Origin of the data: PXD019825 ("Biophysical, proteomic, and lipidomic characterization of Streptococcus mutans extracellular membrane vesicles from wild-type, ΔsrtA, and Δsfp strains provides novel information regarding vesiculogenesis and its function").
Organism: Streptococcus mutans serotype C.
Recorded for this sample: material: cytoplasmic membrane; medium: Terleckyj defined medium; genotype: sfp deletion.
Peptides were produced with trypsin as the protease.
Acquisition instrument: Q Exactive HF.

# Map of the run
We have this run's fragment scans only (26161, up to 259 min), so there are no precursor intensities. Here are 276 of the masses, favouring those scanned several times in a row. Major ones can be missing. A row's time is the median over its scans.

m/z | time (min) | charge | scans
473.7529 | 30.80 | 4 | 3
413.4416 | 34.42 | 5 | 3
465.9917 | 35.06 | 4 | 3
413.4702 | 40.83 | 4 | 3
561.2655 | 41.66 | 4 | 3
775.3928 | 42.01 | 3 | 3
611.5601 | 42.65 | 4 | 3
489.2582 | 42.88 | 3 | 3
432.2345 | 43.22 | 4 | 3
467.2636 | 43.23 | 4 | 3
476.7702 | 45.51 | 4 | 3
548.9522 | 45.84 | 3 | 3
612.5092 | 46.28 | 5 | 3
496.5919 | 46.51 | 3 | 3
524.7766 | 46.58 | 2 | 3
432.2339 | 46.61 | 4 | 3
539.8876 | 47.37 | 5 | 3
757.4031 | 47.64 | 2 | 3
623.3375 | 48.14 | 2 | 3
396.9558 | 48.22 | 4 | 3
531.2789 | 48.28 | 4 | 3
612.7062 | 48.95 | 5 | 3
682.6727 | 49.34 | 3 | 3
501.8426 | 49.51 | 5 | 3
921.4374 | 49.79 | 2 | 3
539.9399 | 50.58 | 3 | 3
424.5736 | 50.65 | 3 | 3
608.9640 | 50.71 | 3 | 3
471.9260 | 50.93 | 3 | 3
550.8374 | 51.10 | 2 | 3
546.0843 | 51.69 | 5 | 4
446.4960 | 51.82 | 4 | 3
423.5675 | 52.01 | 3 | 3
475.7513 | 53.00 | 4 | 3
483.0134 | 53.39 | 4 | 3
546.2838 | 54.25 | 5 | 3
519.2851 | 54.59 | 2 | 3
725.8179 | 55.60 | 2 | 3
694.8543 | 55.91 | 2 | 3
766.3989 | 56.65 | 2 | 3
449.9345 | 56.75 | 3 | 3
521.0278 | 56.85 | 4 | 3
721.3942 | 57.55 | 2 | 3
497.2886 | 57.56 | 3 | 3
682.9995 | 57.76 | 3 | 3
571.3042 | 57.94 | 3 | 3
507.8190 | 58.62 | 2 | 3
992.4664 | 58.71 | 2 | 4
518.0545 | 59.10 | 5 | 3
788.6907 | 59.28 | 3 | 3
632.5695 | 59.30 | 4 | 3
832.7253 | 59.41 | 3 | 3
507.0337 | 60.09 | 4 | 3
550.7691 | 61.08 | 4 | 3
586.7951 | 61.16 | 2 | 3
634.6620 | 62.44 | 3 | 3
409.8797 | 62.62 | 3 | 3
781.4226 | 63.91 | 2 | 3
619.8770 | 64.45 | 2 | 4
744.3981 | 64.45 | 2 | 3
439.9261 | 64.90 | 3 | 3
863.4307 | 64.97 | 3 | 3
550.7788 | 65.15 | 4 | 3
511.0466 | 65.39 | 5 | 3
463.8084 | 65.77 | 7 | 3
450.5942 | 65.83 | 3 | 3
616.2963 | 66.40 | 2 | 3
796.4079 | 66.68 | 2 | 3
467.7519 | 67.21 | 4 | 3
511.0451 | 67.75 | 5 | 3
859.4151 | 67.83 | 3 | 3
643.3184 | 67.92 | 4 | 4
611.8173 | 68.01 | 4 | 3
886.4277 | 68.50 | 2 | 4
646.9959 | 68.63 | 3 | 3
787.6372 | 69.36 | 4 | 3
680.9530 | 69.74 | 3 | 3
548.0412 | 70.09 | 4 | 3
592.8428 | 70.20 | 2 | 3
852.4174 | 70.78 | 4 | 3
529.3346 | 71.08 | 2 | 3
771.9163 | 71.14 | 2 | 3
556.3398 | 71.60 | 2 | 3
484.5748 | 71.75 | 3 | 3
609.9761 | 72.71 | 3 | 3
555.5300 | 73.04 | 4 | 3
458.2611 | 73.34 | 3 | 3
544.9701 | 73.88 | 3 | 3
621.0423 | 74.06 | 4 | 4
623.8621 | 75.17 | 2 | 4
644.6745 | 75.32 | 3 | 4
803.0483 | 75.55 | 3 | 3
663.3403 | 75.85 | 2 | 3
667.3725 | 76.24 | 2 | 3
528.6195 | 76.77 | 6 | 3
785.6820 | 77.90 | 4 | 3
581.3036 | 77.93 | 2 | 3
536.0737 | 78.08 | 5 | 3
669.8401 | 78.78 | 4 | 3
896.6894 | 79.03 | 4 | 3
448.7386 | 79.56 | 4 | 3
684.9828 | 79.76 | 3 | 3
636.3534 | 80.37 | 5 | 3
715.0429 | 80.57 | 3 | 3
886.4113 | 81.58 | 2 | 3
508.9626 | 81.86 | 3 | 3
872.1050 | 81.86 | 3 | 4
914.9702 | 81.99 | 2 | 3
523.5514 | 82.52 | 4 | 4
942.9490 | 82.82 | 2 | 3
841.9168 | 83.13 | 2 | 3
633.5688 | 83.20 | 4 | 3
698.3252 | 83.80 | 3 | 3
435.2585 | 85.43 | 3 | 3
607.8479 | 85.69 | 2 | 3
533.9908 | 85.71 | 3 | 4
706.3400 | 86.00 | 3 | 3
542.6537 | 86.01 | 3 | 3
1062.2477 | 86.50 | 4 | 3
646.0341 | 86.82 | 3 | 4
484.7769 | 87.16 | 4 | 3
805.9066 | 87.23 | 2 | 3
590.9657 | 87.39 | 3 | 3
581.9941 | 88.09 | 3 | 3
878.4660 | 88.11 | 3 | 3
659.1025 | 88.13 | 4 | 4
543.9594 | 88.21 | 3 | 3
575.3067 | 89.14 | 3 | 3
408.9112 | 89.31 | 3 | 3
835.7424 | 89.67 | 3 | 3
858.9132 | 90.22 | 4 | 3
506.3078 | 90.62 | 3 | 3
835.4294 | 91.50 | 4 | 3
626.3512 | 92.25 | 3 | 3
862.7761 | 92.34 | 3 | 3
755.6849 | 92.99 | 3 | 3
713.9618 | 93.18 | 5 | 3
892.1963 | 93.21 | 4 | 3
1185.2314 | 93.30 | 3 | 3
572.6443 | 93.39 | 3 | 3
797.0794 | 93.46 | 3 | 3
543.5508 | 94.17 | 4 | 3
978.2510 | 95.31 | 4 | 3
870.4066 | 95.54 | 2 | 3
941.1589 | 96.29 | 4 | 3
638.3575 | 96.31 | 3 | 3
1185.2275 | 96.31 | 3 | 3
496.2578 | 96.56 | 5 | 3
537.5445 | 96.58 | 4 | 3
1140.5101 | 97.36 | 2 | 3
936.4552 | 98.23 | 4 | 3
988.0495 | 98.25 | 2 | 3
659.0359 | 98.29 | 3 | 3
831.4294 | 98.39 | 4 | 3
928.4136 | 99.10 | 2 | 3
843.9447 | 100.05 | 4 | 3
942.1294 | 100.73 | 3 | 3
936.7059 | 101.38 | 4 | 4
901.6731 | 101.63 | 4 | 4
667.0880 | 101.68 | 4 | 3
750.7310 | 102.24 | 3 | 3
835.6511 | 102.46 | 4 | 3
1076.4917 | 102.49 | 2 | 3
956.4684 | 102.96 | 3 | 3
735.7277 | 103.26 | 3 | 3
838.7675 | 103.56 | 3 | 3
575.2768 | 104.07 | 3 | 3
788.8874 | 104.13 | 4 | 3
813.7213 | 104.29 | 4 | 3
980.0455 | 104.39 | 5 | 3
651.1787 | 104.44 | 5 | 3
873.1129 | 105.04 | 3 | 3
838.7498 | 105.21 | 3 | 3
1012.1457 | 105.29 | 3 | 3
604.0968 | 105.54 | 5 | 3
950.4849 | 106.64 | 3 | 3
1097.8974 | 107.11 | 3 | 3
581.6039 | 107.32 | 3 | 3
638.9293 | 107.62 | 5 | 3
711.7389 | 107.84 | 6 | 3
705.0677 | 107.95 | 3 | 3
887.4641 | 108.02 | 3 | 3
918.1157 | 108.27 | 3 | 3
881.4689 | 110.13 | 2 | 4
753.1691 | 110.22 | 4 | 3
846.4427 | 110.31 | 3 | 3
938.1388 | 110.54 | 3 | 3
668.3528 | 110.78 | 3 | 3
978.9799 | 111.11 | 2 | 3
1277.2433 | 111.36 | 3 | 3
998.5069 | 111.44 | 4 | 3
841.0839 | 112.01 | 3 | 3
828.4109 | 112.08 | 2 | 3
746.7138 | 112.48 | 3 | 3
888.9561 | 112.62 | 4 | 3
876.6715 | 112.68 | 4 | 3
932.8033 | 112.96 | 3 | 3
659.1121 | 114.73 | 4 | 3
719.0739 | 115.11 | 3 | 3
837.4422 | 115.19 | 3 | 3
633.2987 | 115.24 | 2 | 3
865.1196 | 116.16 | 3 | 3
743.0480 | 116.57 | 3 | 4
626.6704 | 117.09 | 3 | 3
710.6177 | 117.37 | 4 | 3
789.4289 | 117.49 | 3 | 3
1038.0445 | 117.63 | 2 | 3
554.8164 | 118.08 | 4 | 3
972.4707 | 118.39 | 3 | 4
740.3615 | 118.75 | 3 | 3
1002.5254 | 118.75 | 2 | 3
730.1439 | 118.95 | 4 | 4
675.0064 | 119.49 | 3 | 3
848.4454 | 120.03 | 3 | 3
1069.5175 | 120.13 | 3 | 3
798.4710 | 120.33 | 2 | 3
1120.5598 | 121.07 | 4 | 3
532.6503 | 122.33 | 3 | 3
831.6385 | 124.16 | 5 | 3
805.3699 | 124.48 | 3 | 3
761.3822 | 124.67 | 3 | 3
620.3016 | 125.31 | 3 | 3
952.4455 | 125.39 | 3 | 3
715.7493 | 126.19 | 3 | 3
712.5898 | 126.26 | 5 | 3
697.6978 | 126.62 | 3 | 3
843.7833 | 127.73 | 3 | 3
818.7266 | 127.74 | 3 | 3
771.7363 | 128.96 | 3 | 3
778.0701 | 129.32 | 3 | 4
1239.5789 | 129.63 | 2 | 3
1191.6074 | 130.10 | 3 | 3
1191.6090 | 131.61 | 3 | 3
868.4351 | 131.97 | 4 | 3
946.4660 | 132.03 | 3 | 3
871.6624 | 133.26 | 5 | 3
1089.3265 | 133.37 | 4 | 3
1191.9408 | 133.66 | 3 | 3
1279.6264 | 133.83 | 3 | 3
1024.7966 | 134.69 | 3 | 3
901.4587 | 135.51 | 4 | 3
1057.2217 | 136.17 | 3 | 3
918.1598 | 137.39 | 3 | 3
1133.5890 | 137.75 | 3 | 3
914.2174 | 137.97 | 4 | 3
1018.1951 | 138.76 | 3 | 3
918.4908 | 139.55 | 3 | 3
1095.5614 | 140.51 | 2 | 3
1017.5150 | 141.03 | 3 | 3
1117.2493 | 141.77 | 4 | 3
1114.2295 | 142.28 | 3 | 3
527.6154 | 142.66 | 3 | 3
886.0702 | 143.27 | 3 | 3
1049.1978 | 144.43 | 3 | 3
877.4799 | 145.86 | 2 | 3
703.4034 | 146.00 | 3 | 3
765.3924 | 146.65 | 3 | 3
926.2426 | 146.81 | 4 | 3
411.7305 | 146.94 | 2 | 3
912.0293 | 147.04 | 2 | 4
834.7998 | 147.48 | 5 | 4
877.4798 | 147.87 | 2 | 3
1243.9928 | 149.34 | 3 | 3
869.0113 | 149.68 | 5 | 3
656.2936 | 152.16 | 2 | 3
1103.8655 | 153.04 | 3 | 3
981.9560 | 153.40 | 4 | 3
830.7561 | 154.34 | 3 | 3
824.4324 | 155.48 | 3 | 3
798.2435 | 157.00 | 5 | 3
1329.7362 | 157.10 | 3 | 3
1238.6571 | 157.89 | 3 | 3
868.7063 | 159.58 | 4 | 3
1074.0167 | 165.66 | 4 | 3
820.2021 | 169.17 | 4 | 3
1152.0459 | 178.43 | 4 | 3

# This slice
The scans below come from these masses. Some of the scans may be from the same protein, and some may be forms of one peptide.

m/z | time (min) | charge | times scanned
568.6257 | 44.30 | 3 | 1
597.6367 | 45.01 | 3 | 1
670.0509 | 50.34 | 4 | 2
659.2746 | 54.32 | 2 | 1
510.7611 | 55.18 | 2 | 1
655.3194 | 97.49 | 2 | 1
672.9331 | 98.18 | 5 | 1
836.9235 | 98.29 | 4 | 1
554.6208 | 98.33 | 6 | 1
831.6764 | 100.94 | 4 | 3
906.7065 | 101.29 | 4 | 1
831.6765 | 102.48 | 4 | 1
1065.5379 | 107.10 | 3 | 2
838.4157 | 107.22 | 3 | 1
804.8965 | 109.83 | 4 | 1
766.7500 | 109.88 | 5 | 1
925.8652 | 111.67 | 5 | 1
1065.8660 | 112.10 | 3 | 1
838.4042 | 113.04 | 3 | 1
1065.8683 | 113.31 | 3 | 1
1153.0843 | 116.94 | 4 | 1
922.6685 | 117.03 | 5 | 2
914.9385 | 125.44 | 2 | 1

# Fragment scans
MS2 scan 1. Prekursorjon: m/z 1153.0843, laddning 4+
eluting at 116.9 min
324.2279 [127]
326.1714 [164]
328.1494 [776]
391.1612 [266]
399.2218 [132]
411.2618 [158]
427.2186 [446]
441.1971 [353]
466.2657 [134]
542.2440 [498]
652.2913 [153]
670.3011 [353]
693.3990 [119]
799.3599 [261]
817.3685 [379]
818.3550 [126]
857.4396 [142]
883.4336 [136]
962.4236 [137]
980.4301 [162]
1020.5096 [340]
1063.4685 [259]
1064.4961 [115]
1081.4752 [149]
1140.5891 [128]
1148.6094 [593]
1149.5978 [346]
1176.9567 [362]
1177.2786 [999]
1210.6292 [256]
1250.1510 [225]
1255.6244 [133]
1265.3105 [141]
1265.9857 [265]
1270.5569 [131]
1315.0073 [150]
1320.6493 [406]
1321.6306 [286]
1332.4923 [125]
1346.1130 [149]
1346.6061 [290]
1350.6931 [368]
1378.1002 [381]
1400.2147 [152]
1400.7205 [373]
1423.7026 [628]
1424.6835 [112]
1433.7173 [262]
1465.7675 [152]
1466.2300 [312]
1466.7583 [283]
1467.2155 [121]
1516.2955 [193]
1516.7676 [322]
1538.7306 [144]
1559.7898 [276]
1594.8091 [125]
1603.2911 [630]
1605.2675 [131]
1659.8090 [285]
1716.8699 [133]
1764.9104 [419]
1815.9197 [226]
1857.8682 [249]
Top hit: TPEVDQFYTPLLSSTMVSDELERPNVVKLGDKYYLFTASR, 0.85
Fragment ions: internal PLL = 324.2279, internal PEV = 326.1714, b(3) = 328.1494, internal DQF = 391.1612, a(4) = 399.2218, b(4) = 427.2186, internal PEVD = 441.1971, b(5) = 542.2440, b(6)-H2O = 652.2913, b(6) = 670.3011, b(7)-H2O = 799.3599, b(7) = 817.3685, y(7) = 857.4396, b(8)-H2O = 962.4236, b(8) = 980.4301, y(8) = 1020.5096, b(9)-H2O = 1063.4685, b(9) = 1081.4752, y(9) = 1148.6094, y(31)+++ = 1176.9567, y(32)+++ = 1210.6292, y(11) = 1320.6493, y(23)++ = 1350.6931, y(24)++ = 1400.2147, y(24)++ isotope = 1400.7205, y(12) = 1433.7173, y(25)++ = 1465.7675, y(26)++ = 1516.2955, y(27)++ = 1559.7898, y(28)-NH3++ = 1594.8091, y(28)++ = 1603.2911, y(31)++ = 1764.9104

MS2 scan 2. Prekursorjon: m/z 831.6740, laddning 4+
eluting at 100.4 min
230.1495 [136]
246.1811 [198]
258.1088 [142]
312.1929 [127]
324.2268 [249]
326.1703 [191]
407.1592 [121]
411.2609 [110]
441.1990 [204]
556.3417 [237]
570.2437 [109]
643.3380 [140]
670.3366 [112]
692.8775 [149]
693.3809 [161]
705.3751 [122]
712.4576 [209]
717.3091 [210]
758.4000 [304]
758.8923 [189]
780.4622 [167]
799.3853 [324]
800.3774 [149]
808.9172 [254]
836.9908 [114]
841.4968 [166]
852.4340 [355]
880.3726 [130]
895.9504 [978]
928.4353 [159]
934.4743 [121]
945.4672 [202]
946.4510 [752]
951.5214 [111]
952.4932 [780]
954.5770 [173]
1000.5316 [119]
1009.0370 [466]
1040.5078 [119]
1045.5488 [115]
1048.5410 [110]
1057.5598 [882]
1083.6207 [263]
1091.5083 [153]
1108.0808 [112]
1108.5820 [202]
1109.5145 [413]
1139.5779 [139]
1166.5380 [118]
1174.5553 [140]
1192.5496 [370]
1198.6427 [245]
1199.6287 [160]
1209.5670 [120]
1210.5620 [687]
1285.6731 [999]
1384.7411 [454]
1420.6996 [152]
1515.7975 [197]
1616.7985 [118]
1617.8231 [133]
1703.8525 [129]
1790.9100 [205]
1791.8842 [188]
Top hit: KTPEVDQ[Deamidated]FYTPLLSSTMVSDELERPNVVK, 0.98
Fragment ions: b(2) = 230.1495, y(2) = 246.1811, internal TPL = 312.1929, internal PLL = 324.2268, internal PEV = 326.1703, internal SSTM = 407.1592, internal PLLS = 411.2609, internal PEVD = 441.1990, y(5) = 556.3417, internal PEVDQ[Deamidated] = 570.2437, y(11)++ = 643.3380, b(6) = 670.3366, y(12)++ = 692.8775, y(12)++ isotope = 693.3809, y(19)+++ = 705.3751, internal PEVDQ[Deamidated]F = 717.3091, y(13)++ = 758.4000, b(13)-NH3++ = 758.8923, b(7) = 799.3853, y(14)++ = 808.9172, y(7) = 841.4968, y(15)++ = 852.4340, y(16)++ = 895.9504, b(8)-H2O = 928.4353, b(8) = 946.4510, y(17)++ = 952.4932, y(8) = 954.5770, y(18)-NH3++ = 1000.5316, y(18)++ = 1009.0370, y(19)++ = 1057.5598, y(9) = 1083.6207, b(9)-H2O = 1091.5083, y(20)++ = 1108.0808, y(20)++ isotope = 1108.5820, b(9) = 1109.5145, b(10)-H2O = 1192.5496, y(10) = 1198.6427, b(10) = 1210.5620, y(11) = 1285.6731, y(12) = 1384.7411, b(12) = 1420.6996, y(13) = 1515.7975, y(15) = 1703.8525, y(16) = 1790.9100, b(16)-NH3 = 1791.8842

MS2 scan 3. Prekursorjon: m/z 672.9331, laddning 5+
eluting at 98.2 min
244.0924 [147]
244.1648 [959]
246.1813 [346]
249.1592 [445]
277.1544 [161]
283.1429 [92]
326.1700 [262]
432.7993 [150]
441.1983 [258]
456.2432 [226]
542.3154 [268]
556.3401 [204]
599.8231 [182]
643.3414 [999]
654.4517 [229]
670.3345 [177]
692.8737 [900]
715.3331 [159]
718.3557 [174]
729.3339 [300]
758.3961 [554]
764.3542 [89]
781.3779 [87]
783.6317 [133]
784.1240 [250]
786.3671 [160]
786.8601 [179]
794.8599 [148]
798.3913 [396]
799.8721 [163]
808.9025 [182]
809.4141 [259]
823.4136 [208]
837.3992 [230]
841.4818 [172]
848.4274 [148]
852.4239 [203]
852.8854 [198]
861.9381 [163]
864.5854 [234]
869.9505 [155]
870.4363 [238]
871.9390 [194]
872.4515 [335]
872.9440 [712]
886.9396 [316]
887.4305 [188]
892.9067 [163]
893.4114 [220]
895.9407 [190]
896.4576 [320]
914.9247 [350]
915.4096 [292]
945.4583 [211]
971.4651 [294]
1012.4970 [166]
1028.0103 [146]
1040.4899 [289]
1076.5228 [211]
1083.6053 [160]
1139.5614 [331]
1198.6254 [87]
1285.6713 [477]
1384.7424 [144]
Top hit: no peptide assigned

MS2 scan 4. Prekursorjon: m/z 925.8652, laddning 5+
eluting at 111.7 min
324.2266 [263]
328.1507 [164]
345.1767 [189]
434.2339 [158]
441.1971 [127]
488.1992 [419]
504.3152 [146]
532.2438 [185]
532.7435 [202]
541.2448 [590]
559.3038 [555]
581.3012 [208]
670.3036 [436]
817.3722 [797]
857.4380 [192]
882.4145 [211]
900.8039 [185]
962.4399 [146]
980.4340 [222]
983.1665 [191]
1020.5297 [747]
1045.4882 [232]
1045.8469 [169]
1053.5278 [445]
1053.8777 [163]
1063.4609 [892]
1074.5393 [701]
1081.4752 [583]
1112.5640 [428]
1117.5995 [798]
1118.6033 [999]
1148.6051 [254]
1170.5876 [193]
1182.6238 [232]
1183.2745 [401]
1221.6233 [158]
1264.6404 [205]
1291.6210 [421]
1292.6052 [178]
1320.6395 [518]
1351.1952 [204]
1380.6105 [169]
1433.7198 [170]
Against scan 1, this peptide measures about 15.98 Da heavier. Recurring here: that scan's b(7), b(8), b(9), y(7), y(8), y(9), y(11) and y(12).
Top hit: TPEVDQFYTPLLSSTM[Oxidation]VSDELERPNVVKLGDKYYLFTASR, 0.90
Fragment ions: internal PLL = 324.2266, b(3) = 328.1507, y(4) = 434.2339, internal PEVD = 441.1971, y(5) = 581.3012, b(6) = 670.3036, b(7) = 817.3722, y(7) = 857.4380, y(23)+++ = 900.8039, b(8)-H2O = 962.4399, b(8) = 980.4340, y(8) = 1020.5297, b(9)-H2O = 1063.4609, y(28)+++ = 1074.5393, b(9) = 1081.4752, y(9) = 1148.6051, b(11) = 1291.6210, y(11) = 1320.6395, y(12) = 1433.7198

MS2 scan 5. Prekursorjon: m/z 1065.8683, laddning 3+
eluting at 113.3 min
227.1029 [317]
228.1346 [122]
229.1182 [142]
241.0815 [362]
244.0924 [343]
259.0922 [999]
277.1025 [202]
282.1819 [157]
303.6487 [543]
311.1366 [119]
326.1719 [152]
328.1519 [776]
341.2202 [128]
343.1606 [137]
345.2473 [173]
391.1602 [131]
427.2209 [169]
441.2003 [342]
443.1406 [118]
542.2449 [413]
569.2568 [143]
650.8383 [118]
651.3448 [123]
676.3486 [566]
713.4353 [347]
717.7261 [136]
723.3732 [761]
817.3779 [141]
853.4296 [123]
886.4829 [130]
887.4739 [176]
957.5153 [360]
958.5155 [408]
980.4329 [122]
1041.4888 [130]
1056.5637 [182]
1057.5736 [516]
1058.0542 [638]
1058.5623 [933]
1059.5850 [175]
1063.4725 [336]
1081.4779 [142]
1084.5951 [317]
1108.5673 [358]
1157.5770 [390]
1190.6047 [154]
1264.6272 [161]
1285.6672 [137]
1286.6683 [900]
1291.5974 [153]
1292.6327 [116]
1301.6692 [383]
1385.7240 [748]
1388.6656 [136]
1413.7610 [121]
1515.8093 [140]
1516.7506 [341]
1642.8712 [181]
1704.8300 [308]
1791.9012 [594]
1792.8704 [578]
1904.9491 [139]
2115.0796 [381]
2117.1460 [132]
Compared with scan 1, this peptide measures about 1413.73 Da lighter. Recurring here: scan 1's b(3), b(4), b(5), b(7), b(8) and b(9). Shifted by that mass, divided by the ion's charge: scan 1's y(31)++ to 1058.0542 (y(19)++ here).
Top hit: TPEVDQFYTPLLSSTMVSDELERPN[Deamidated]VVK, 0.95
Fragment ions: internal PE = 227.1029, internal EV = 229.1182, internal DQ = 244.0924, internal FY = 311.1366, internal PEV = 326.1719, b(3) = 328.1519, internal VDQ = 343.1606, y(3) = 345.2473, internal DQF = 391.1602, b(4) = 427.2209, b(5) = 542.2449, internal PEVDQ = 569.2568, y(6) = 713.4353, b(7) = 817.3779, b(8) = 980.4329, y(19)++ = 1058.0542, y(19)++ isotope = 1058.5623, b(9)-H2O = 1063.4725, b(9) = 1081.4779, y(9) = 1084.5951, y(20)++ = 1108.5673, y(11) = 1286.6683, b(11) = 1291.5974, y(12) = 1385.7240, y(13) = 1516.7506, y(15) = 1704.8300, y(16) = 1791.9012, b(16)-H2O = 1792.8704, y(17) = 1904.9491, y(19) = 2115.0796

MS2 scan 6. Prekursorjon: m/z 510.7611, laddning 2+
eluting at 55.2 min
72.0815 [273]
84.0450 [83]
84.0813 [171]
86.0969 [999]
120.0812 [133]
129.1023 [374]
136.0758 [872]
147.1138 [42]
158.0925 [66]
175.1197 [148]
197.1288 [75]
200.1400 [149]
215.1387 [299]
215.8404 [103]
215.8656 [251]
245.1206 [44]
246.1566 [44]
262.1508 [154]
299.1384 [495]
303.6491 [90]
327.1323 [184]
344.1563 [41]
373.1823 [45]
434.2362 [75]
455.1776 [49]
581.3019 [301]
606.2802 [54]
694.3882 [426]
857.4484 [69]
Against scan 4, the neutral mass is about 3604.78 Da lighter. Shared peaks include scan 4's y(4), y(5) and y(7).
Top hit: YYLFTASR, 0.99
Fragment ions: immonium L/I = 86.0969, immonium F = 120.0812, immonium Y = 136.0758, y(1)-NH3 = 158.0925, y(1) = 175.1197, y(2)-NH3 = 245.1206, y(2) = 262.1508, a(2) = 299.1384, b(2) = 327.1323, y(4) = 434.2362, y(5) = 581.3019, y(6) = 694.3882, y(7) = 857.4484

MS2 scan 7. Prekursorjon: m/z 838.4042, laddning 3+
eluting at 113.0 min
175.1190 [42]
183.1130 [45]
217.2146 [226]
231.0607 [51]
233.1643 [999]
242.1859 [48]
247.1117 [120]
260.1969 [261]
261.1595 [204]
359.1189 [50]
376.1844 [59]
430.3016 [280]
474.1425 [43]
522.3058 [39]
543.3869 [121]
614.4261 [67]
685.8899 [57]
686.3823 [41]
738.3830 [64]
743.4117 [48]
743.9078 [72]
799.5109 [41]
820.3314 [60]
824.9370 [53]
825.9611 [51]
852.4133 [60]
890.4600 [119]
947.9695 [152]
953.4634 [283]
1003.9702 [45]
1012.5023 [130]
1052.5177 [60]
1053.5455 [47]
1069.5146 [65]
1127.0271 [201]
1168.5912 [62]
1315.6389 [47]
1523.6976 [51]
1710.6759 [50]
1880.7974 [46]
Top hit: FLDDQDMYN[Deamidated]RASWANAAIGILK, 0.90; alternatively FLDDQDMYNRASWAN[Deamidated]AAIGILK, 0.05
Fragment ions under the best match: internal DD = 231.0607, a(2) = 233.1643, y(2)-H2O = 242.1859, y(2) = 260.1969, b(2) = 261.1595, internal DDQ = 359.1189, b(3) = 376.1844, y(4) = 430.3016, internal DDQD = 474.1425, y(5) = 543.3869, y(6) = 614.4261, y(13)++ = 685.8899, y(14)++ = 743.4117, y(14)++ isotope = 743.9078, y(8) = 799.5109, y(15)++ = 824.9370, y(16)++ = 890.4600, y(17)++ = 947.9695, y(19)++ = 1069.5146, y(20)++ = 1127.0271

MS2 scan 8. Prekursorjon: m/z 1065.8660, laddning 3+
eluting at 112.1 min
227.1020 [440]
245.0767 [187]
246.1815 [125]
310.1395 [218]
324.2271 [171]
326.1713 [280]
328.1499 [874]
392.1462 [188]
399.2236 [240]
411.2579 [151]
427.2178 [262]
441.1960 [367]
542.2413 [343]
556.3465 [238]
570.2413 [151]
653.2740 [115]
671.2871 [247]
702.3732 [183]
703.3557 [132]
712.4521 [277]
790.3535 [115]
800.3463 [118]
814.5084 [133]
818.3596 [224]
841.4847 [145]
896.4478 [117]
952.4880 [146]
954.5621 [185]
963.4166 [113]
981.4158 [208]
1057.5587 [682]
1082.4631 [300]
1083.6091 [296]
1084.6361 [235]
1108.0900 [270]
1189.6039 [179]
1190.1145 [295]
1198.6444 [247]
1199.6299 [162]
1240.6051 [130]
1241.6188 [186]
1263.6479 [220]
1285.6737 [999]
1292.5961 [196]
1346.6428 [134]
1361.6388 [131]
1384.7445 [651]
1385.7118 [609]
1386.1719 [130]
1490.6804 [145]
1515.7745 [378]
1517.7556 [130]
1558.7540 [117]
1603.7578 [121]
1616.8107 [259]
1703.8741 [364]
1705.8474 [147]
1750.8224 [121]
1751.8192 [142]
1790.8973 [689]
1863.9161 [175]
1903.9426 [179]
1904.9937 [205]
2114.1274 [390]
Same precursor as scan 5. A modification may sit on another residue here, which would move the fragments between the two sites. The peaks in common include scan 5's b(3), b(4) and b(5).
Top hit: TPEVDQ[Deamidated]FYTPLLSSTMVSDELERPNVVK, 0.98
Fragment ions: internal PE = 227.1020, internal DQ[Deamidated] = 245.0767, y(2) = 246.1815, b(3)-H2O = 310.1395, internal PLL = 324.2271, internal PEV = 326.1713, b(3) = 328.1499, internal DQ[Deamidated]F = 392.1462, a(4) = 399.2236, internal PLLS = 411.2579, b(4) = 427.2178, internal PEVD = 441.1960, b(5) = 542.2413, y(5) = 556.3465, internal PEVDQ[Deamidated] = 570.2413, b(6)-H2O = 653.2740, b(6) = 671.2871, y(6) = 712.4521, b(7)-H2O = 800.3463, b(7) = 818.3596, y(7) = 841.4847, y(17)++ = 952.4880, y(8) = 954.5621, b(8)-H2O = 963.4166, b(8) = 981.4158, y(19)++ = 1057.5587, b(9) = 1082.4631, y(9) = 1083.6091, y(20)++ = 1108.0900, y(21)++ = 1189.6039, y(21)++ isotope = 1190.1145, y(10) = 1198.6444, y(11) = 1285.6737, b(11) = 1292.5961, y(12) = 1384.7445, y(13) = 1515.7745, y(14) = 1616.8107, y(15) = 1703.8741, y(16) = 1790.8973, y(17) = 1903.9426, y(19) = 2114.1274

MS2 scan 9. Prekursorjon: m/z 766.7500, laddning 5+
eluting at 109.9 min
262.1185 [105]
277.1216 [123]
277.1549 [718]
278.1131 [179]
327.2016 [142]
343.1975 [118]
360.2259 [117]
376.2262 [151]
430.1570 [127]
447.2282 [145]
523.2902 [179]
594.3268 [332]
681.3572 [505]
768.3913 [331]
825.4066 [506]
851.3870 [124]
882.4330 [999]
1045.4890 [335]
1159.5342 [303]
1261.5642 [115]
Top hit: YLVFEASTGTENYQGEDQIYNFTNYGGSSAYNVK, 0.90
Fragment ions: internal NF = 262.1185, b(2) = 277.1549, internal NY = 278.1131, y(3)-NH3 = 343.1975, y(3) = 360.2259, b(3) = 376.2262, internal QGED = 430.1570, b(4) = 523.2902, y(5) = 594.3268, y(6) = 681.3572, y(7) = 768.3913, y(8) = 825.4066, y(9) = 882.4330, y(10) = 1045.4890, y(11) = 1159.5342

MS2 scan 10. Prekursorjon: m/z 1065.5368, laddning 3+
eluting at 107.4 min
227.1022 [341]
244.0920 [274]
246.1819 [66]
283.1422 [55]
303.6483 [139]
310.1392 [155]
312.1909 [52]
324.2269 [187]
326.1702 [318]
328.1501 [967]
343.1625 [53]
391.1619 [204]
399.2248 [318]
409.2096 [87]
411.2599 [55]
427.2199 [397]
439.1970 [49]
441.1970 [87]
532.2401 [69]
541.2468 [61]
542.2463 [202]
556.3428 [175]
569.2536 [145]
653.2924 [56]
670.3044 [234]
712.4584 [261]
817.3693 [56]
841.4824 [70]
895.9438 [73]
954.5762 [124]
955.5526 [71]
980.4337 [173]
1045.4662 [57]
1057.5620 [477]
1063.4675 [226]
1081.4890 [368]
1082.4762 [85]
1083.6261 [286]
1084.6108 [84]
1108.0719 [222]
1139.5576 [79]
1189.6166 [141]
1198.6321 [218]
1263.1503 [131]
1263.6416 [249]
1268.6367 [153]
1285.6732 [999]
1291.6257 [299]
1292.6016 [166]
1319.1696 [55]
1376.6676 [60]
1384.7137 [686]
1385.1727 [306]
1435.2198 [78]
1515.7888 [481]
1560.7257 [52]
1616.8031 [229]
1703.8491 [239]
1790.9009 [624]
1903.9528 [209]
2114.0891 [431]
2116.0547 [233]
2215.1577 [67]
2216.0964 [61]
Compared with scan 8, this peptide measures about 0.99 Da lighter. Recurring here: scan 8's y(14), y(15), y(16), y(17), y(19), y(19)++, y(20)++ and y(21)++. Moved by the same mass: that scan's b(6) to 670.3044, b(7) to 817.3693, b(8) to 980.4337, b(9) to 1081.4890, b(11) to 1291.6257.
Top hit: TPEVDQFYTPLLSSTMVSDELERPNVVK, 0.98
Fragment ions: internal PE = 227.1022, internal DQ = 244.0920, y(2) = 246.1819, b(3)-H2O = 310.1392, internal TPL = 312.1909, internal PLL = 324.2269, internal PEV = 326.1702, b(3) = 328.1501, internal VDQ = 343.1625, internal DQF = 391.1619, a(4) = 399.2248, b(4)-H2O = 409.2096, internal PLLS = 411.2599, b(4) = 427.2199, internal QFY = 439.1970, internal PEVD = 441.1970, b(5) = 542.2463, y(5) = 556.3428, internal PEVDQ = 569.2536, b(6) = 670.3044, y(6) = 712.4584, b(7) = 817.3693, y(7) = 841.4824, y(16)++ = 895.9438, y(8) = 954.5762, b(8) = 980.4337, y(19)++ = 1057.5620, b(9)-H2O = 1063.4675, b(9) = 1081.4890, y(9) = 1083.6261, y(20)++ = 1108.0719, y(21)++ = 1189.6166, y(10) = 1198.6321, y(22)++ = 1263.1503, y(22)++ isotope = 1263.6416, y(11)-NH3 = 1268.6367, y(11) = 1285.6732, b(11) = 1291.6257, y(24)++ = 1384.7137, y(13) = 1515.7888, y(14) = 1616.8031, y(15) = 1703.8491, y(16) = 1790.9009, y(17) = 1903.9528, y(19) = 2114.0891, y(20) = 2215.1577

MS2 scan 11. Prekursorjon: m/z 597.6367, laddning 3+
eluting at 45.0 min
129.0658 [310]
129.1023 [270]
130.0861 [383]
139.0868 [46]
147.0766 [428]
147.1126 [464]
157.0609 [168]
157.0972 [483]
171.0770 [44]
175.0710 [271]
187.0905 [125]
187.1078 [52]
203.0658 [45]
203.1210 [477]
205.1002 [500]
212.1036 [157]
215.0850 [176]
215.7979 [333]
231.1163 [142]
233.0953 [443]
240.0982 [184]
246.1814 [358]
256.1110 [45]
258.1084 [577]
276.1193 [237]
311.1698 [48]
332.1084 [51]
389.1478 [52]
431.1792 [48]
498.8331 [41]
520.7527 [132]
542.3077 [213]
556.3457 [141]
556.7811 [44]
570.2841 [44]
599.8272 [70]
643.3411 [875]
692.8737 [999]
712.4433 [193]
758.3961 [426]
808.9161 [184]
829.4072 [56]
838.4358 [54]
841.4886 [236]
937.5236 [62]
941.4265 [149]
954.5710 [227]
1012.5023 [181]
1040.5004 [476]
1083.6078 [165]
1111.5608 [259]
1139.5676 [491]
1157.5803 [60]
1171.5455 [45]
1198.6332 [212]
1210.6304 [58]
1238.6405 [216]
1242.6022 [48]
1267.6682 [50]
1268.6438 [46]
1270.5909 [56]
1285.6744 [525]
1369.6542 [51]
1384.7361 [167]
Against scan 10, the neutral mass is about 1403.70 Da lighter. The peaks in common include that scan's y(2), y(5), y(6), y(7), y(8), y(9), y(10) and y(11).
Top hit: SSTMVSDELERPNVVK, 0.99
Fragment ions: y(1)-H2O = 129.1023, y(1)-NH3 = 130.0861, a(2) = 147.0766, y(1) = 147.1126, b(2)-H2O = 157.0609, b(2) = 175.0710, internal VS = 187.1078, internal SD = 203.0658, internal MV-CO = 203.1210, internal TM-CO = 205.1002, internal PN = 212.1036, internal TM-H2O = 215.0850, internal MV = 231.1163, internal TM = 233.0953, y(2) = 246.1814, b(3)-H2O = 258.1084, b(3) = 276.1193, internal PNV = 311.1698, internal SDE = 332.1084, b(4)-H2O = 389.1478, internal VSDE = 431.1792, y(9)++ = 542.3077, y(5) = 556.3457, y(10)++ = 599.8272, y(11)++ = 643.3411, y(12)++ = 692.8737, y(6) = 712.4433, y(13)++ = 758.3961, y(14)++ = 808.9161, y(7) = 841.4886, y(8) = 954.5710, y(9) = 1083.6078, y(10) = 1198.6332, y(11)-H2O = 1267.6682, y(11)-NH3 = 1268.6438, y(11) = 1285.6744, y(12) = 1384.7361

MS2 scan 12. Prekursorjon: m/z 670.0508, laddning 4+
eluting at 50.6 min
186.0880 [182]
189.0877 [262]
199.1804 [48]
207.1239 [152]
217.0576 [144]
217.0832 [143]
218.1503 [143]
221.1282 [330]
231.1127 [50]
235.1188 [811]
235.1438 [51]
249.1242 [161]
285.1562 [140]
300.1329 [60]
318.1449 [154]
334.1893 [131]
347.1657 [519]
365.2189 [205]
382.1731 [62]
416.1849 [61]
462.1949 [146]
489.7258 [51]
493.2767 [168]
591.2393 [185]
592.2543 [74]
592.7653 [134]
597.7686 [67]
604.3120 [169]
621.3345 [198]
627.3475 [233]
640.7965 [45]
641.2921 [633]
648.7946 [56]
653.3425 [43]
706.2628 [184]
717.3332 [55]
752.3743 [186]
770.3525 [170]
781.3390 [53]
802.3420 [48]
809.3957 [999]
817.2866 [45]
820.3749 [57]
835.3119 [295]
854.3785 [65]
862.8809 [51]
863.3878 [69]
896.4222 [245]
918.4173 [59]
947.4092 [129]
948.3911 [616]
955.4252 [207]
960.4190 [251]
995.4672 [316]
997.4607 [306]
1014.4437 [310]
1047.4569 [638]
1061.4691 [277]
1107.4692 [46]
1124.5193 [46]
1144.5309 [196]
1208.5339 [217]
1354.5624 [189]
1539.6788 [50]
Top hit: STFTGADNIAM[Oxidation]RDPHVIEDEN[Deamidated]GDR, 0.90
Fragment ions: b(2) = 189.0877, b(3)-H2O = 318.1449, internal PHV = 334.1893, y(3) = 347.1657, y(4) = 462.1949, y(5) = 591.2393, y(10)++ = 592.7653, b(12)++ = 641.2921, y(6) = 706.2628, y(21)+++ = 781.3390, y(7)-H2O = 817.2866, y(7) = 835.3119, y(8) = 948.3911, y(9) = 1047.4569, b(11)-H2O = 1107.4692

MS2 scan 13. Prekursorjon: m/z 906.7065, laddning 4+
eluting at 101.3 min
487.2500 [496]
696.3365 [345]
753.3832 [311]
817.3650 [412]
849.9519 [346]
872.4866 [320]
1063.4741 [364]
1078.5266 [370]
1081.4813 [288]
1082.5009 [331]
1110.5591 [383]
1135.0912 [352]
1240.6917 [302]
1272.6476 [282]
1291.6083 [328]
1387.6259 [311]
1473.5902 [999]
Relative to scan 4, the neutral mass is about 1001.49 Da lighter. The peaks in common include scan 4's b(7), b(9) and b(11).
Top hit: TPEVDQFYTPLLSSTM[Oxidation]VSDELERPNVVKLGDK, 0.60
Fragment ions: b(7) = 817.3650, y(15)++ = 849.9519, b(9)-H2O = 1063.4741, b(9) = 1081.4813, y(20)++ = 1110.5591, b(11) = 1291.6083

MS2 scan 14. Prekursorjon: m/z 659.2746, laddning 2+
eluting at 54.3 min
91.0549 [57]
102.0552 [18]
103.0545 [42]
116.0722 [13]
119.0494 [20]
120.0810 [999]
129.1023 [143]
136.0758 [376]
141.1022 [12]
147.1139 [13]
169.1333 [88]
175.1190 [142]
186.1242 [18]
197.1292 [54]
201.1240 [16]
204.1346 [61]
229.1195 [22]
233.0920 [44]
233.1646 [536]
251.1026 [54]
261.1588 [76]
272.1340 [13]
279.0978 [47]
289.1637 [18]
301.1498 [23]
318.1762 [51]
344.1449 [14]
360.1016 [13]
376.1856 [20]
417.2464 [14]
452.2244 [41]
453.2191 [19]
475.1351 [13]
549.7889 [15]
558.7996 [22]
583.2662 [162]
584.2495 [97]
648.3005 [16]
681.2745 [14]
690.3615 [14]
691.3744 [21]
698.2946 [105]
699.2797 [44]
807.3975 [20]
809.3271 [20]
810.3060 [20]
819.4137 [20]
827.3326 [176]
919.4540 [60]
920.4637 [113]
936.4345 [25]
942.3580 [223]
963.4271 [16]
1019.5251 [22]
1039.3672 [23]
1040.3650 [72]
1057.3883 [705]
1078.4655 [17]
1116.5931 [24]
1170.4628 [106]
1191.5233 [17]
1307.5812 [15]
Top hit: FLDDQ[Deamidated]DMYNR, 0.95
Fragment ions: immonium F = 120.0810, immonium Y = 136.0758, y(1) = 175.1190, internal LD-CO = 201.1240, internal LD = 229.1195, a(2) = 233.1646, b(2) = 261.1588, y(2)-NH3 = 272.1340, y(2) = 289.1637, internal LDD = 344.1449, internal DDQ[Deamidated] = 360.1016, b(3) = 376.1856, y(3) = 452.2244, y(4) = 583.2662, y(5)-NH3 = 681.2745, y(5) = 698.2946, y(6)-H2O = 809.3271, y(6)-NH3 = 810.3060, y(6) = 827.3326, y(7) = 942.3580, y(8)-H2O = 1039.3672, y(8)-NH3 = 1040.3650, y(8) = 1057.3883, y(9) = 1170.4628

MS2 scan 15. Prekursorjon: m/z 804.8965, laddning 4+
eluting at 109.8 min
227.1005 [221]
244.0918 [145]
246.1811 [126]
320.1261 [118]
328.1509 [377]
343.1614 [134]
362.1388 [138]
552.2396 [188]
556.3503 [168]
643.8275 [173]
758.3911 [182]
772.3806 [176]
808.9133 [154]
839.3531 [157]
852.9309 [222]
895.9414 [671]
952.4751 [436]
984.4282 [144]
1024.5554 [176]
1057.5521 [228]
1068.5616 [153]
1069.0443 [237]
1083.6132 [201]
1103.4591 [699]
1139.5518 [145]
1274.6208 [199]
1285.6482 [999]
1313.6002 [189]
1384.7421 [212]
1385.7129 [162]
Top hit: TPEVDQFYTPLLSSTMVSDELERPNVVK + a sodium ion in place of a proton (+21.982 Da) (site open), 0.40
Fragment ions: internal PE = 227.1005, y(2) = 246.1811, internal STM = 320.1261, b(3) = 328.1509, y(5) = 556.3503, y(13)++ = 758.3911, y(14)++ = 808.9133, b(7) = 839.3531, y(16)++ = 895.9414, y(17)++ = 952.4751, y(19)++ = 1057.5521, y(9) = 1083.6132, b(9) = 1103.4591, b(11) = 1313.6002, y(12) = 1384.7421

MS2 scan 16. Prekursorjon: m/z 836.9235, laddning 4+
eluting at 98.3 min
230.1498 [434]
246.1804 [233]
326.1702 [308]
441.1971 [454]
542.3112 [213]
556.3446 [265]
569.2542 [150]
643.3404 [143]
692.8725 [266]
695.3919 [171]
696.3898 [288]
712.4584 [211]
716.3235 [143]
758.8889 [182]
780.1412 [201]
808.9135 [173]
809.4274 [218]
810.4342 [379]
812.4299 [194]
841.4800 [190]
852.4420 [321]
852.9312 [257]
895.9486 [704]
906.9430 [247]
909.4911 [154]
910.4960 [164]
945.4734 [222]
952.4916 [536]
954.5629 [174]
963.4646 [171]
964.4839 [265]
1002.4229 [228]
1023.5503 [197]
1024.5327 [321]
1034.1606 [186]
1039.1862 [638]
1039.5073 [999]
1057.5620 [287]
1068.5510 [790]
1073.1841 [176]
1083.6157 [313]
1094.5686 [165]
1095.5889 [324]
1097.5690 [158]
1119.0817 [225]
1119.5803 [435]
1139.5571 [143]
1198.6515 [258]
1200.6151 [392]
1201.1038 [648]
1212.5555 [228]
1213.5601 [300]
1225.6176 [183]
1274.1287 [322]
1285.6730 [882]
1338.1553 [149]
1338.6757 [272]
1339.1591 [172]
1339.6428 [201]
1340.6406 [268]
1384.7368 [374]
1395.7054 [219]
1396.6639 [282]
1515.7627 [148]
Top hit: none found

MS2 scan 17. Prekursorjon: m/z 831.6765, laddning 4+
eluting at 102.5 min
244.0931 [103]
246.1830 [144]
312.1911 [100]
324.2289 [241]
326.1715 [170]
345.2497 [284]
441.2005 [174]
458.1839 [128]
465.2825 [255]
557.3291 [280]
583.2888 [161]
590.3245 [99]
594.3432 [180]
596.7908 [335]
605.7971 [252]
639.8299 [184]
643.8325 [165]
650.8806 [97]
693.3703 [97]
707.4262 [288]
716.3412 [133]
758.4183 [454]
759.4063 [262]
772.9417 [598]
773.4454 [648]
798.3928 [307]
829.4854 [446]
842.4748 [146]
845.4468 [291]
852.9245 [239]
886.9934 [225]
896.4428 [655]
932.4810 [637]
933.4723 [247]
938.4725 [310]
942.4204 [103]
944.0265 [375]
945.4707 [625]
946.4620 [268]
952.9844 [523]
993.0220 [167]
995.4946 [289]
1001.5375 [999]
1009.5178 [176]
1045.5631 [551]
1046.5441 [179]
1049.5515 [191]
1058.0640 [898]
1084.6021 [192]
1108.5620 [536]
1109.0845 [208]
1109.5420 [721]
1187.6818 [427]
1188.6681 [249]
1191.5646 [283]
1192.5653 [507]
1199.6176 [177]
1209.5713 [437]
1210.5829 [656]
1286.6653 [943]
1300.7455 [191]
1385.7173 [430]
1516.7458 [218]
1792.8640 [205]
Against scan 5, this peptide measures about 128.09 Da heavier. Shared peaks include scan 5's y(3), y(9), y(11), y(12), y(13), y(19)++ and y(20)++. Shifted by that mass: scan 5's b(7) to 945.4707 (b(8) here), b(9) to 1209.5713 (b(10) here).
Top hit: KTPEVDQFYTPLLSSTMVSDELERPN[Deamidated]VVK, 0.98
Fragment ions: internal DQ = 244.0931, y(2) = 246.1830, internal TPL = 312.1911, internal PLL = 324.2289, internal PEV = 326.1715, y(3) = 345.2497, internal PEVD = 441.2005, y(5) = 557.3291, b(10)-NH3++ = 596.7908, y(11)++ = 643.8325, y(12)++ = 693.3703, b(7) = 798.3928, y(7) = 842.4748, y(15)++ = 852.9245, y(16)++ = 896.4428, b(8) = 945.4707, y(17)++ = 952.9844, y(18)++ = 1009.5178, y(19)-NH3++ = 1049.5515, y(19)++ = 1058.0640, y(9) = 1084.6021, y(20)++ = 1108.5620, b(10)-H2O = 1191.5646, b(10)-NH3 = 1192.5653, y(10) = 1199.6176, b(10) = 1209.5713, y(11) = 1286.6653, y(12) = 1385.7173, y(13) = 1516.7458

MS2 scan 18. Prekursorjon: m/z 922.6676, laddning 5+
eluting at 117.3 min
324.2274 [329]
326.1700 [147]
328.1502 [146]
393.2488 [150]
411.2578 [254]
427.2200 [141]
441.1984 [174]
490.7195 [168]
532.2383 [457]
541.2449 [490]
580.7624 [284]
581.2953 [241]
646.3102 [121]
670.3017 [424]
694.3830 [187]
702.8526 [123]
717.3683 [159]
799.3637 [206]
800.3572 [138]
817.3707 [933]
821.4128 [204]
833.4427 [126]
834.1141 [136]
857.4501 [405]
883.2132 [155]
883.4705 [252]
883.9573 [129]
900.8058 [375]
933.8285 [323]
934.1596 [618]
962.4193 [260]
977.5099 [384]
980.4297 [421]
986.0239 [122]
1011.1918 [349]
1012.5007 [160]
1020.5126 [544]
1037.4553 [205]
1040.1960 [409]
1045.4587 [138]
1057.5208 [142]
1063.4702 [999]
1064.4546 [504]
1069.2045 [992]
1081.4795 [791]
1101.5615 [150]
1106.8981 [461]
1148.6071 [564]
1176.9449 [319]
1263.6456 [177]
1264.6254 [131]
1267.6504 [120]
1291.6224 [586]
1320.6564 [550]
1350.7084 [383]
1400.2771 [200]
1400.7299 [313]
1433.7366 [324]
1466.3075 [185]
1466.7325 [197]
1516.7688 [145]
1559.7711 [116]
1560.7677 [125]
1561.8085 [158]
The same neutral mass as scan 1, at another charge and at about the same time. The peaks in common include scan 1's y(7), y(8), y(9), y(11), y(12), y(23)++, y(27)++ and y(31)+++.
Top hit: TPEVDQFYTPLLSSTMVSDELERPNVVKLGDKYYLFTASR, 0.90; alternatively PTEVDQFYTPLLSSTMVSDELERPNVVKLGDKYYLFTASR, 0.05
Fragment ions under the best match: internal PLL = 324.2274, internal PEV = 326.1700, b(3) = 328.1502, internal PLLS = 411.2578, b(4) = 427.2200, internal PEVD = 441.1984, y(5) = 581.2953, b(6) = 670.3017, y(6) = 694.3830, y(12)++ = 717.3683, b(7)-H2O = 799.3637, b(7)-NH3 = 800.3572, b(7) = 817.3707, y(21)+++ = 833.4427, y(7) = 857.4501, y(23)+++ = 900.8058, y(24)+++ = 933.8285, y(24)+++ isotope = 934.1596, b(8)-H2O = 962.4193, y(25)+++ = 977.5099, b(8) = 980.4297, y(17)++ = 986.0239, y(26)+++ = 1011.1918, y(8) = 1020.5126, y(27)+++ = 1040.1960, b(9)-H2O = 1063.4702, b(9)-NH3 = 1064.4546, y(28)+++ = 1069.2045, b(9) = 1081.4795, y(29)+++ = 1106.8981, y(9) = 1148.6071, y(31)+++ = 1176.9449, y(10) = 1263.6456, b(11) = 1291.6224, y(11) = 1320.6564, y(23)++ = 1350.7084, y(12) = 1433.7366, y(27)++ = 1559.7711, b(14)-H2O = 1560.7677, y(13) = 1561.8085

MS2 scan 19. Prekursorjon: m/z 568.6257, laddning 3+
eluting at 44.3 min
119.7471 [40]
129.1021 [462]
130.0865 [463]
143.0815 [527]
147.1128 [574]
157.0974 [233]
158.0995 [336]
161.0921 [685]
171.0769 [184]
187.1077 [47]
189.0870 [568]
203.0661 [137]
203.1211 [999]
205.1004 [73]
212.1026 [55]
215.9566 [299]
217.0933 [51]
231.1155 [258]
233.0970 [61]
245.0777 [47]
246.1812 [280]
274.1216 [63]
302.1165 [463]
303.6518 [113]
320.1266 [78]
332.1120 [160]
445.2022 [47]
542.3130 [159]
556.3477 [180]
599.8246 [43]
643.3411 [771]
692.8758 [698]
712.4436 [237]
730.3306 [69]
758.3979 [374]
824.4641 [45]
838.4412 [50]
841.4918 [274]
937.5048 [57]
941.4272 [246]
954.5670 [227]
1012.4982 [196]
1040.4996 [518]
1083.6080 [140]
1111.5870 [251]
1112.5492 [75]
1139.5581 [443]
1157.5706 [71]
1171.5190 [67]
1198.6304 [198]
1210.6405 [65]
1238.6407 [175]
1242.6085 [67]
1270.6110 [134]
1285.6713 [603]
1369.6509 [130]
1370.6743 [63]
Against scan 11, this peptide measures about 87.03 Da lighter. Shared peaks include scan 11's y(9), y(9)++, y(10), y(10)++, y(11), y(11)++, y(12)++ and y(13)++. Moved by the same mass: scan 11's b(3) to 189.0870 (b(2) here).
Top hit: STMVSDELERPNVVK, 0.99
Fragment ions: y(1)-H2O = 129.1021, y(1)-NH3 = 130.0865, y(1) = 147.1128, a(2) = 161.0921, b(2)-H2O = 171.0769, internal VS = 187.1077, b(2) = 189.0870, internal SD = 203.0661, internal MV-CO = 203.1211, internal TM-CO = 205.1004, internal PN = 212.1026, internal MV = 231.1155, internal TM = 233.0970, internal DE = 245.0777, y(2) = 246.1812, b(3)-H2O = 302.1165, b(3) = 320.1266, y(9)++ = 542.3130, y(5) = 556.3477, y(10)++ = 599.8246, y(11)++ = 643.3411, y(12)++ = 692.8758, y(6) = 712.4436, y(13)++ = 758.3979, y(7)-NH3 = 824.4641, y(7) = 841.4918, y(8) = 954.5670, y(9) = 1083.6080, y(10) = 1198.6304, y(11) = 1285.6713

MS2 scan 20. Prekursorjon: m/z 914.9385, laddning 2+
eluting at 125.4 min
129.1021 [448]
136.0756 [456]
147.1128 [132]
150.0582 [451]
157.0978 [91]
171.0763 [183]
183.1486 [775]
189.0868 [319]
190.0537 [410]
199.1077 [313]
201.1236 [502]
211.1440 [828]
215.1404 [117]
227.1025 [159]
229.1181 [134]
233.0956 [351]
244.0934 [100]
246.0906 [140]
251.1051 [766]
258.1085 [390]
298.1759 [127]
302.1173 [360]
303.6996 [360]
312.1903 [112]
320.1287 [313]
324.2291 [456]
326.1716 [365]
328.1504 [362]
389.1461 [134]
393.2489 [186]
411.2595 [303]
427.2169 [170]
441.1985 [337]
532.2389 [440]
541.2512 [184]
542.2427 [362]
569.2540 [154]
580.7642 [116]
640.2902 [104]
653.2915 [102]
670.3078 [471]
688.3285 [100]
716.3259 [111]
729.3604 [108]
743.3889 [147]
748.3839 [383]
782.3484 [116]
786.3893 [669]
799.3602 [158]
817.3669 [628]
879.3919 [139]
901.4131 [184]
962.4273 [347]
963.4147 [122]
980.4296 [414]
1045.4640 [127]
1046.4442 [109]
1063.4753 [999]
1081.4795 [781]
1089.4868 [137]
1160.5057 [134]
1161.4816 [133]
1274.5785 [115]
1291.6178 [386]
Compared with scan 10, the neutral mass is about 1365.73 Da lighter. The peaks in common include scan 10's b(3), b(4), b(5), b(6), b(7), b(8), b(9) and b(11). Shifted by that mass: that scan's y(13) to 150.0582 (y(1) here).
Top hit: TPEVDQFYTPLLSSTM, 0.99
Fragment ions: immonium Y = 136.0756, y(1) = 150.0582, internal ST-H2O = 171.0763, internal PL-CO = 183.1486, internal ST = 189.0868, b(2) = 199.1077, internal LS = 201.1236, internal PL = 211.1440, internal PE = 227.1025, internal EV = 229.1181, y(2)-H2O = 233.0956, internal DQ = 244.0934, y(2) = 251.1051, internal TPL = 312.1903, y(3)-H2O = 320.1287, internal PLL = 324.2291, internal PEV = 326.1716, b(3) = 328.1504, internal PLLS = 411.2595, b(4) = 427.2169, internal PEVD = 441.1985, b(5) = 542.2427, internal PEVDQ = 569.2540, b(6) = 670.3078, internal PEVDQF = 716.3259, y(7) = 748.3839, b(7)-H2O = 799.3602, b(7) = 817.3669, b(8)-H2O = 962.4273, b(8)-NH3 = 963.4147, b(8) = 980.4296, b(9)-H2O = 1063.4753, b(9) = 1081.4795, b(10)-H2O = 1160.5057, b(11)-NH3 = 1274.5785, b(11) = 1291.6178

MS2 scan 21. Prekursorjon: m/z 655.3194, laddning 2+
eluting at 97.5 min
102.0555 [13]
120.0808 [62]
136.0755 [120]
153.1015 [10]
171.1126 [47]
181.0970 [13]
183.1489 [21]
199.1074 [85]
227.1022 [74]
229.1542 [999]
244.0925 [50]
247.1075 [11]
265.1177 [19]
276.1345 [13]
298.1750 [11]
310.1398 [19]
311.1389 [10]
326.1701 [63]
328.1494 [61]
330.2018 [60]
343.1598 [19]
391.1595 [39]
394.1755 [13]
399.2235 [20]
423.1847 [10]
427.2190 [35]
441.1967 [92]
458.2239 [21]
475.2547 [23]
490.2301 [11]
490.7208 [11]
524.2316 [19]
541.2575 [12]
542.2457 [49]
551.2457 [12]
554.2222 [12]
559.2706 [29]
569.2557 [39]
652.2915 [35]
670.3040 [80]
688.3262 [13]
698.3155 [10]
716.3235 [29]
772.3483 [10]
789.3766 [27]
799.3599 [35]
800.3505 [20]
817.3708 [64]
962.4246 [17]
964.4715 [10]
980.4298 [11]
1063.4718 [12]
Against scan 20, the neutral mass is about 519.24 Da lighter. The peaks in common include scan 20's b(2), b(3), b(4), b(5), b(6), b(7) and b(8).
Top hit: TPEVDQFYTPL, 0.99
Fragment ions: immonium E = 102.0555, immonium F = 120.0808, immonium Y = 136.0755, a(2) = 171.1126, b(2)-H2O = 181.0970, b(2) = 199.1074, internal PE = 227.1022, y(2) = 229.1542, internal DQ = 244.0925, internal YT-H2O = 247.1075, internal YT = 265.1177, internal QF = 276.1345, b(3)-H2O = 310.1398, internal FY = 311.1389, internal PEV = 326.1701, b(3) = 328.1494, y(3) = 330.2018, internal VDQ = 343.1598, internal DQF = 391.1595, a(4) = 399.2235, b(4) = 427.2190, internal PEVD = 441.1967, y(4)-H2O = 475.2547, internal VDQF = 490.2301, b(5)-H2O = 524.2316, b(5) = 542.2457, internal DQFY = 554.2222, internal PEVDQ = 569.2557, b(6)-H2O = 652.2915, b(6) = 670.3040, internal PEVDQF = 716.3235, a(7) = 789.3766, b(7)-H2O = 799.3599, b(7)-NH3 = 800.3505, b(7) = 817.3708, b(8)-H2O = 962.4246, y(8)-H2O = 964.4715, b(8) = 980.4298, b(9)-H2O = 1063.4718

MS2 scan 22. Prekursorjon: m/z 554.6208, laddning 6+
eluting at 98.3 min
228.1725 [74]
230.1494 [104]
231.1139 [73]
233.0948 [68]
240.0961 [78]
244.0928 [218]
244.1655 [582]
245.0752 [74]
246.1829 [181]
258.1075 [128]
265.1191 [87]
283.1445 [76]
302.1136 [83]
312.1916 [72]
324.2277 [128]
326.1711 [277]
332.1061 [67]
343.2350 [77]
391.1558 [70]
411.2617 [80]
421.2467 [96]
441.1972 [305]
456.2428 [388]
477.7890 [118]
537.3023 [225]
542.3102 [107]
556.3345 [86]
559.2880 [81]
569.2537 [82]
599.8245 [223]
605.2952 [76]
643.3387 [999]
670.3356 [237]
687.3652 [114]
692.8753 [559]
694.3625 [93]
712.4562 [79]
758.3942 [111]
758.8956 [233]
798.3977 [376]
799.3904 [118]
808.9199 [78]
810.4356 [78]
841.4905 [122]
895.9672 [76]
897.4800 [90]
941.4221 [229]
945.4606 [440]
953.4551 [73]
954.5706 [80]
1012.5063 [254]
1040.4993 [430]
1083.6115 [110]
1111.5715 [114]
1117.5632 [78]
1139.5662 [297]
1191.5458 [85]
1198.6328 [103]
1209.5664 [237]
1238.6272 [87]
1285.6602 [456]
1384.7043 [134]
Relative to scan 2, the neutral mass is about 0.99 Da lighter. Recurring here: scan 2's y(9), y(10), y(11), y(11)++, y(12)++, y(13)++, y(14)++ and y(16)++. Shifted by that mass: scan 2's b(7) to 798.3977, b(8) to 945.4606, b(10) to 1209.5664.
Top hit: KTPEVDQFYTPLLSSTMVSDELERPNVVK, 0.99
Fragment ions: y(2)-H2O = 228.1725, b(2) = 230.1494, internal MV = 231.1139, internal TM = 233.0948, internal DQ = 244.0928, internal DE = 245.0752, y(2) = 246.1829, internal YT = 265.1191, internal TPL = 312.1916, internal PLL = 324.2277, internal PEV = 326.1711, internal SDE = 332.1061, internal PLLS = 411.2617, y(7)++ = 421.2467, internal PEVD = 441.1972, b(4) = 456.2428, y(8)++ = 477.7890, b(5)-H2O = 537.3023, y(9)++ = 542.3102, y(5) = 556.3345, internal PEVDQ = 569.2537, y(10)++ = 599.8245, b(10)++ = 605.2952, y(11)++ = 643.3387, b(6) = 670.3356, y(12)++ = 692.8753, y(6) = 712.4562, y(13)++ = 758.3942, b(7) = 798.3977, y(14)++ = 808.9199, b(14)++ = 810.4356, y(7) = 841.4905, y(16)++ = 895.9672, b(8) = 945.4606, y(8) = 954.5706, y(9) = 1083.6115, b(10)-H2O = 1191.5458, y(10) = 1198.6328, b(10) = 1209.5664, y(11) = 1285.6602, y(24)++ = 1384.7043

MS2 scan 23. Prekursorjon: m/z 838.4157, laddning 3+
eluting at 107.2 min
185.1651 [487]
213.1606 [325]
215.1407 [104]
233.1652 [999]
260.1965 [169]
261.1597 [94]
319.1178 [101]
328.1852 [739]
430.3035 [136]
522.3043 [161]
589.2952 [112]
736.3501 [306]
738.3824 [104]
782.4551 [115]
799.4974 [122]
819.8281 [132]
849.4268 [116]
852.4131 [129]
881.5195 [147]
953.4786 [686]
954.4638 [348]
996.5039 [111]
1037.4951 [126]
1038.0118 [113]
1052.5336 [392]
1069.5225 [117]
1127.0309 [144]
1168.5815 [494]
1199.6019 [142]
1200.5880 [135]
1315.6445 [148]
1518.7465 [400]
Top hit: FLDDQDMYN[Deamidated]RASWANAAIGILK, 0.30; alternatively FLDDQDMYNRASWANAAIGILK as its M+1 isotope, 0.20; alternatively FLDDQ[Deamidated]DMYNRASWANAAIGILK, 0.05
Fragment ions under the best match: a(2) = 233.1652, y(2) = 260.1965, b(2) = 261.1597, y(4) = 430.3035, y(8) = 799.4974, y(19)++ = 1069.5225, y(20)++ = 1127.0309

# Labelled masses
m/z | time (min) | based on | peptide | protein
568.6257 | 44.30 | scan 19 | STMVSDELERPNVVK | ftf
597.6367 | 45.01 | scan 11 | SSTMVSDELERPNVVK | ftf
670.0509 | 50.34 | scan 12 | STFTGADNIAM[Oxidation]RDPHVIEDEN[Deamidated]GDR | ftf
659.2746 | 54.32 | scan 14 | FLDDQ[Deamidated]DMYNR | ftf
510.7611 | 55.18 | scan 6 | YYLFTASR | ftf
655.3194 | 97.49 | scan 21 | TPEVDQFYTPL | ftf
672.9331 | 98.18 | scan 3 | not assigned | -
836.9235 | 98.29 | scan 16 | not assigned | -
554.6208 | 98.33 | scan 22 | KTPEVDQFYTPLLSSTMVSDELERPNVVK | ftf
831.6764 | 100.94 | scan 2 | KTPEVDQ[Deamidated]FYTPLLSSTMVSDELERPNVVK | ftf
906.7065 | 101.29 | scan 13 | TPEVDQFYTPLLSSTM[Oxidation]VSDELERPNVVKLGDK (uncertain) | ftf, if the peptide is right
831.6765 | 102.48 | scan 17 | KTPEVDQFYTPLLSSTMVSDELERPN[Deamidated]VVK | ftf
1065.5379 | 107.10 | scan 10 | TPEVDQFYTPLLSSTMVSDELERPNVVK | ftf
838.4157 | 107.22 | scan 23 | FLDDQDMYN[Deamidated]RASWANAAIGILK (only a guess) | ftf, if the peptide is right
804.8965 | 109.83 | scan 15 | TPEVDQFYTPLLSSTMVSDELERPNVVK with a sodium ion in place of a proton (+21.982 Da); the site is not settled (only a guess) | ftf, if the peptide is right
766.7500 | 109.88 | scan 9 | YLVFEASTGTENYQGEDQIYNFTNYGGSSAYNVK | ftf
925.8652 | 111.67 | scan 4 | TPEVDQFYTPLLSSTM[Oxidation]VSDELERPNVVKLGDKYYLFTASR | ftf
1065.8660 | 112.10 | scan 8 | TPEVDQ[Deamidated]FYTPLLSSTMVSDELERPNVVK | ftf
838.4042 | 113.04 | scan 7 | FLDDQDMYN[Deamidated]RASWANAAIGILK (site uncertain) | ftf
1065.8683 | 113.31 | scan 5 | TPEVDQFYTPLLSSTMVSDELERPN[Deamidated]VVK | ftf
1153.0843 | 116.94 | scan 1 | TPEVDQFYTPLLSSTMVSDELERPNVVKLGDKYYLFTASR | ftf
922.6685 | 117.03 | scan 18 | TPEVDQFYTPLLSSTMVSDELERPNVVKLGDKYYLFTASR | ftf
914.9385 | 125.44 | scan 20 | TPEVDQFYTPLLSSTM | ftf

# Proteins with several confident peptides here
- Scans 1, 2, 4, 5, 6, 7, 8, 9, 10, 11, 12, 14, 17, 18, 19, 20, 21 and 22: 12 peptides of Levansucrase (ftf, P11701). These scans cover residues 388-445, 450-471 and 477-517 of its 795 residues. Scans 13, 15 and 23 may belong here too.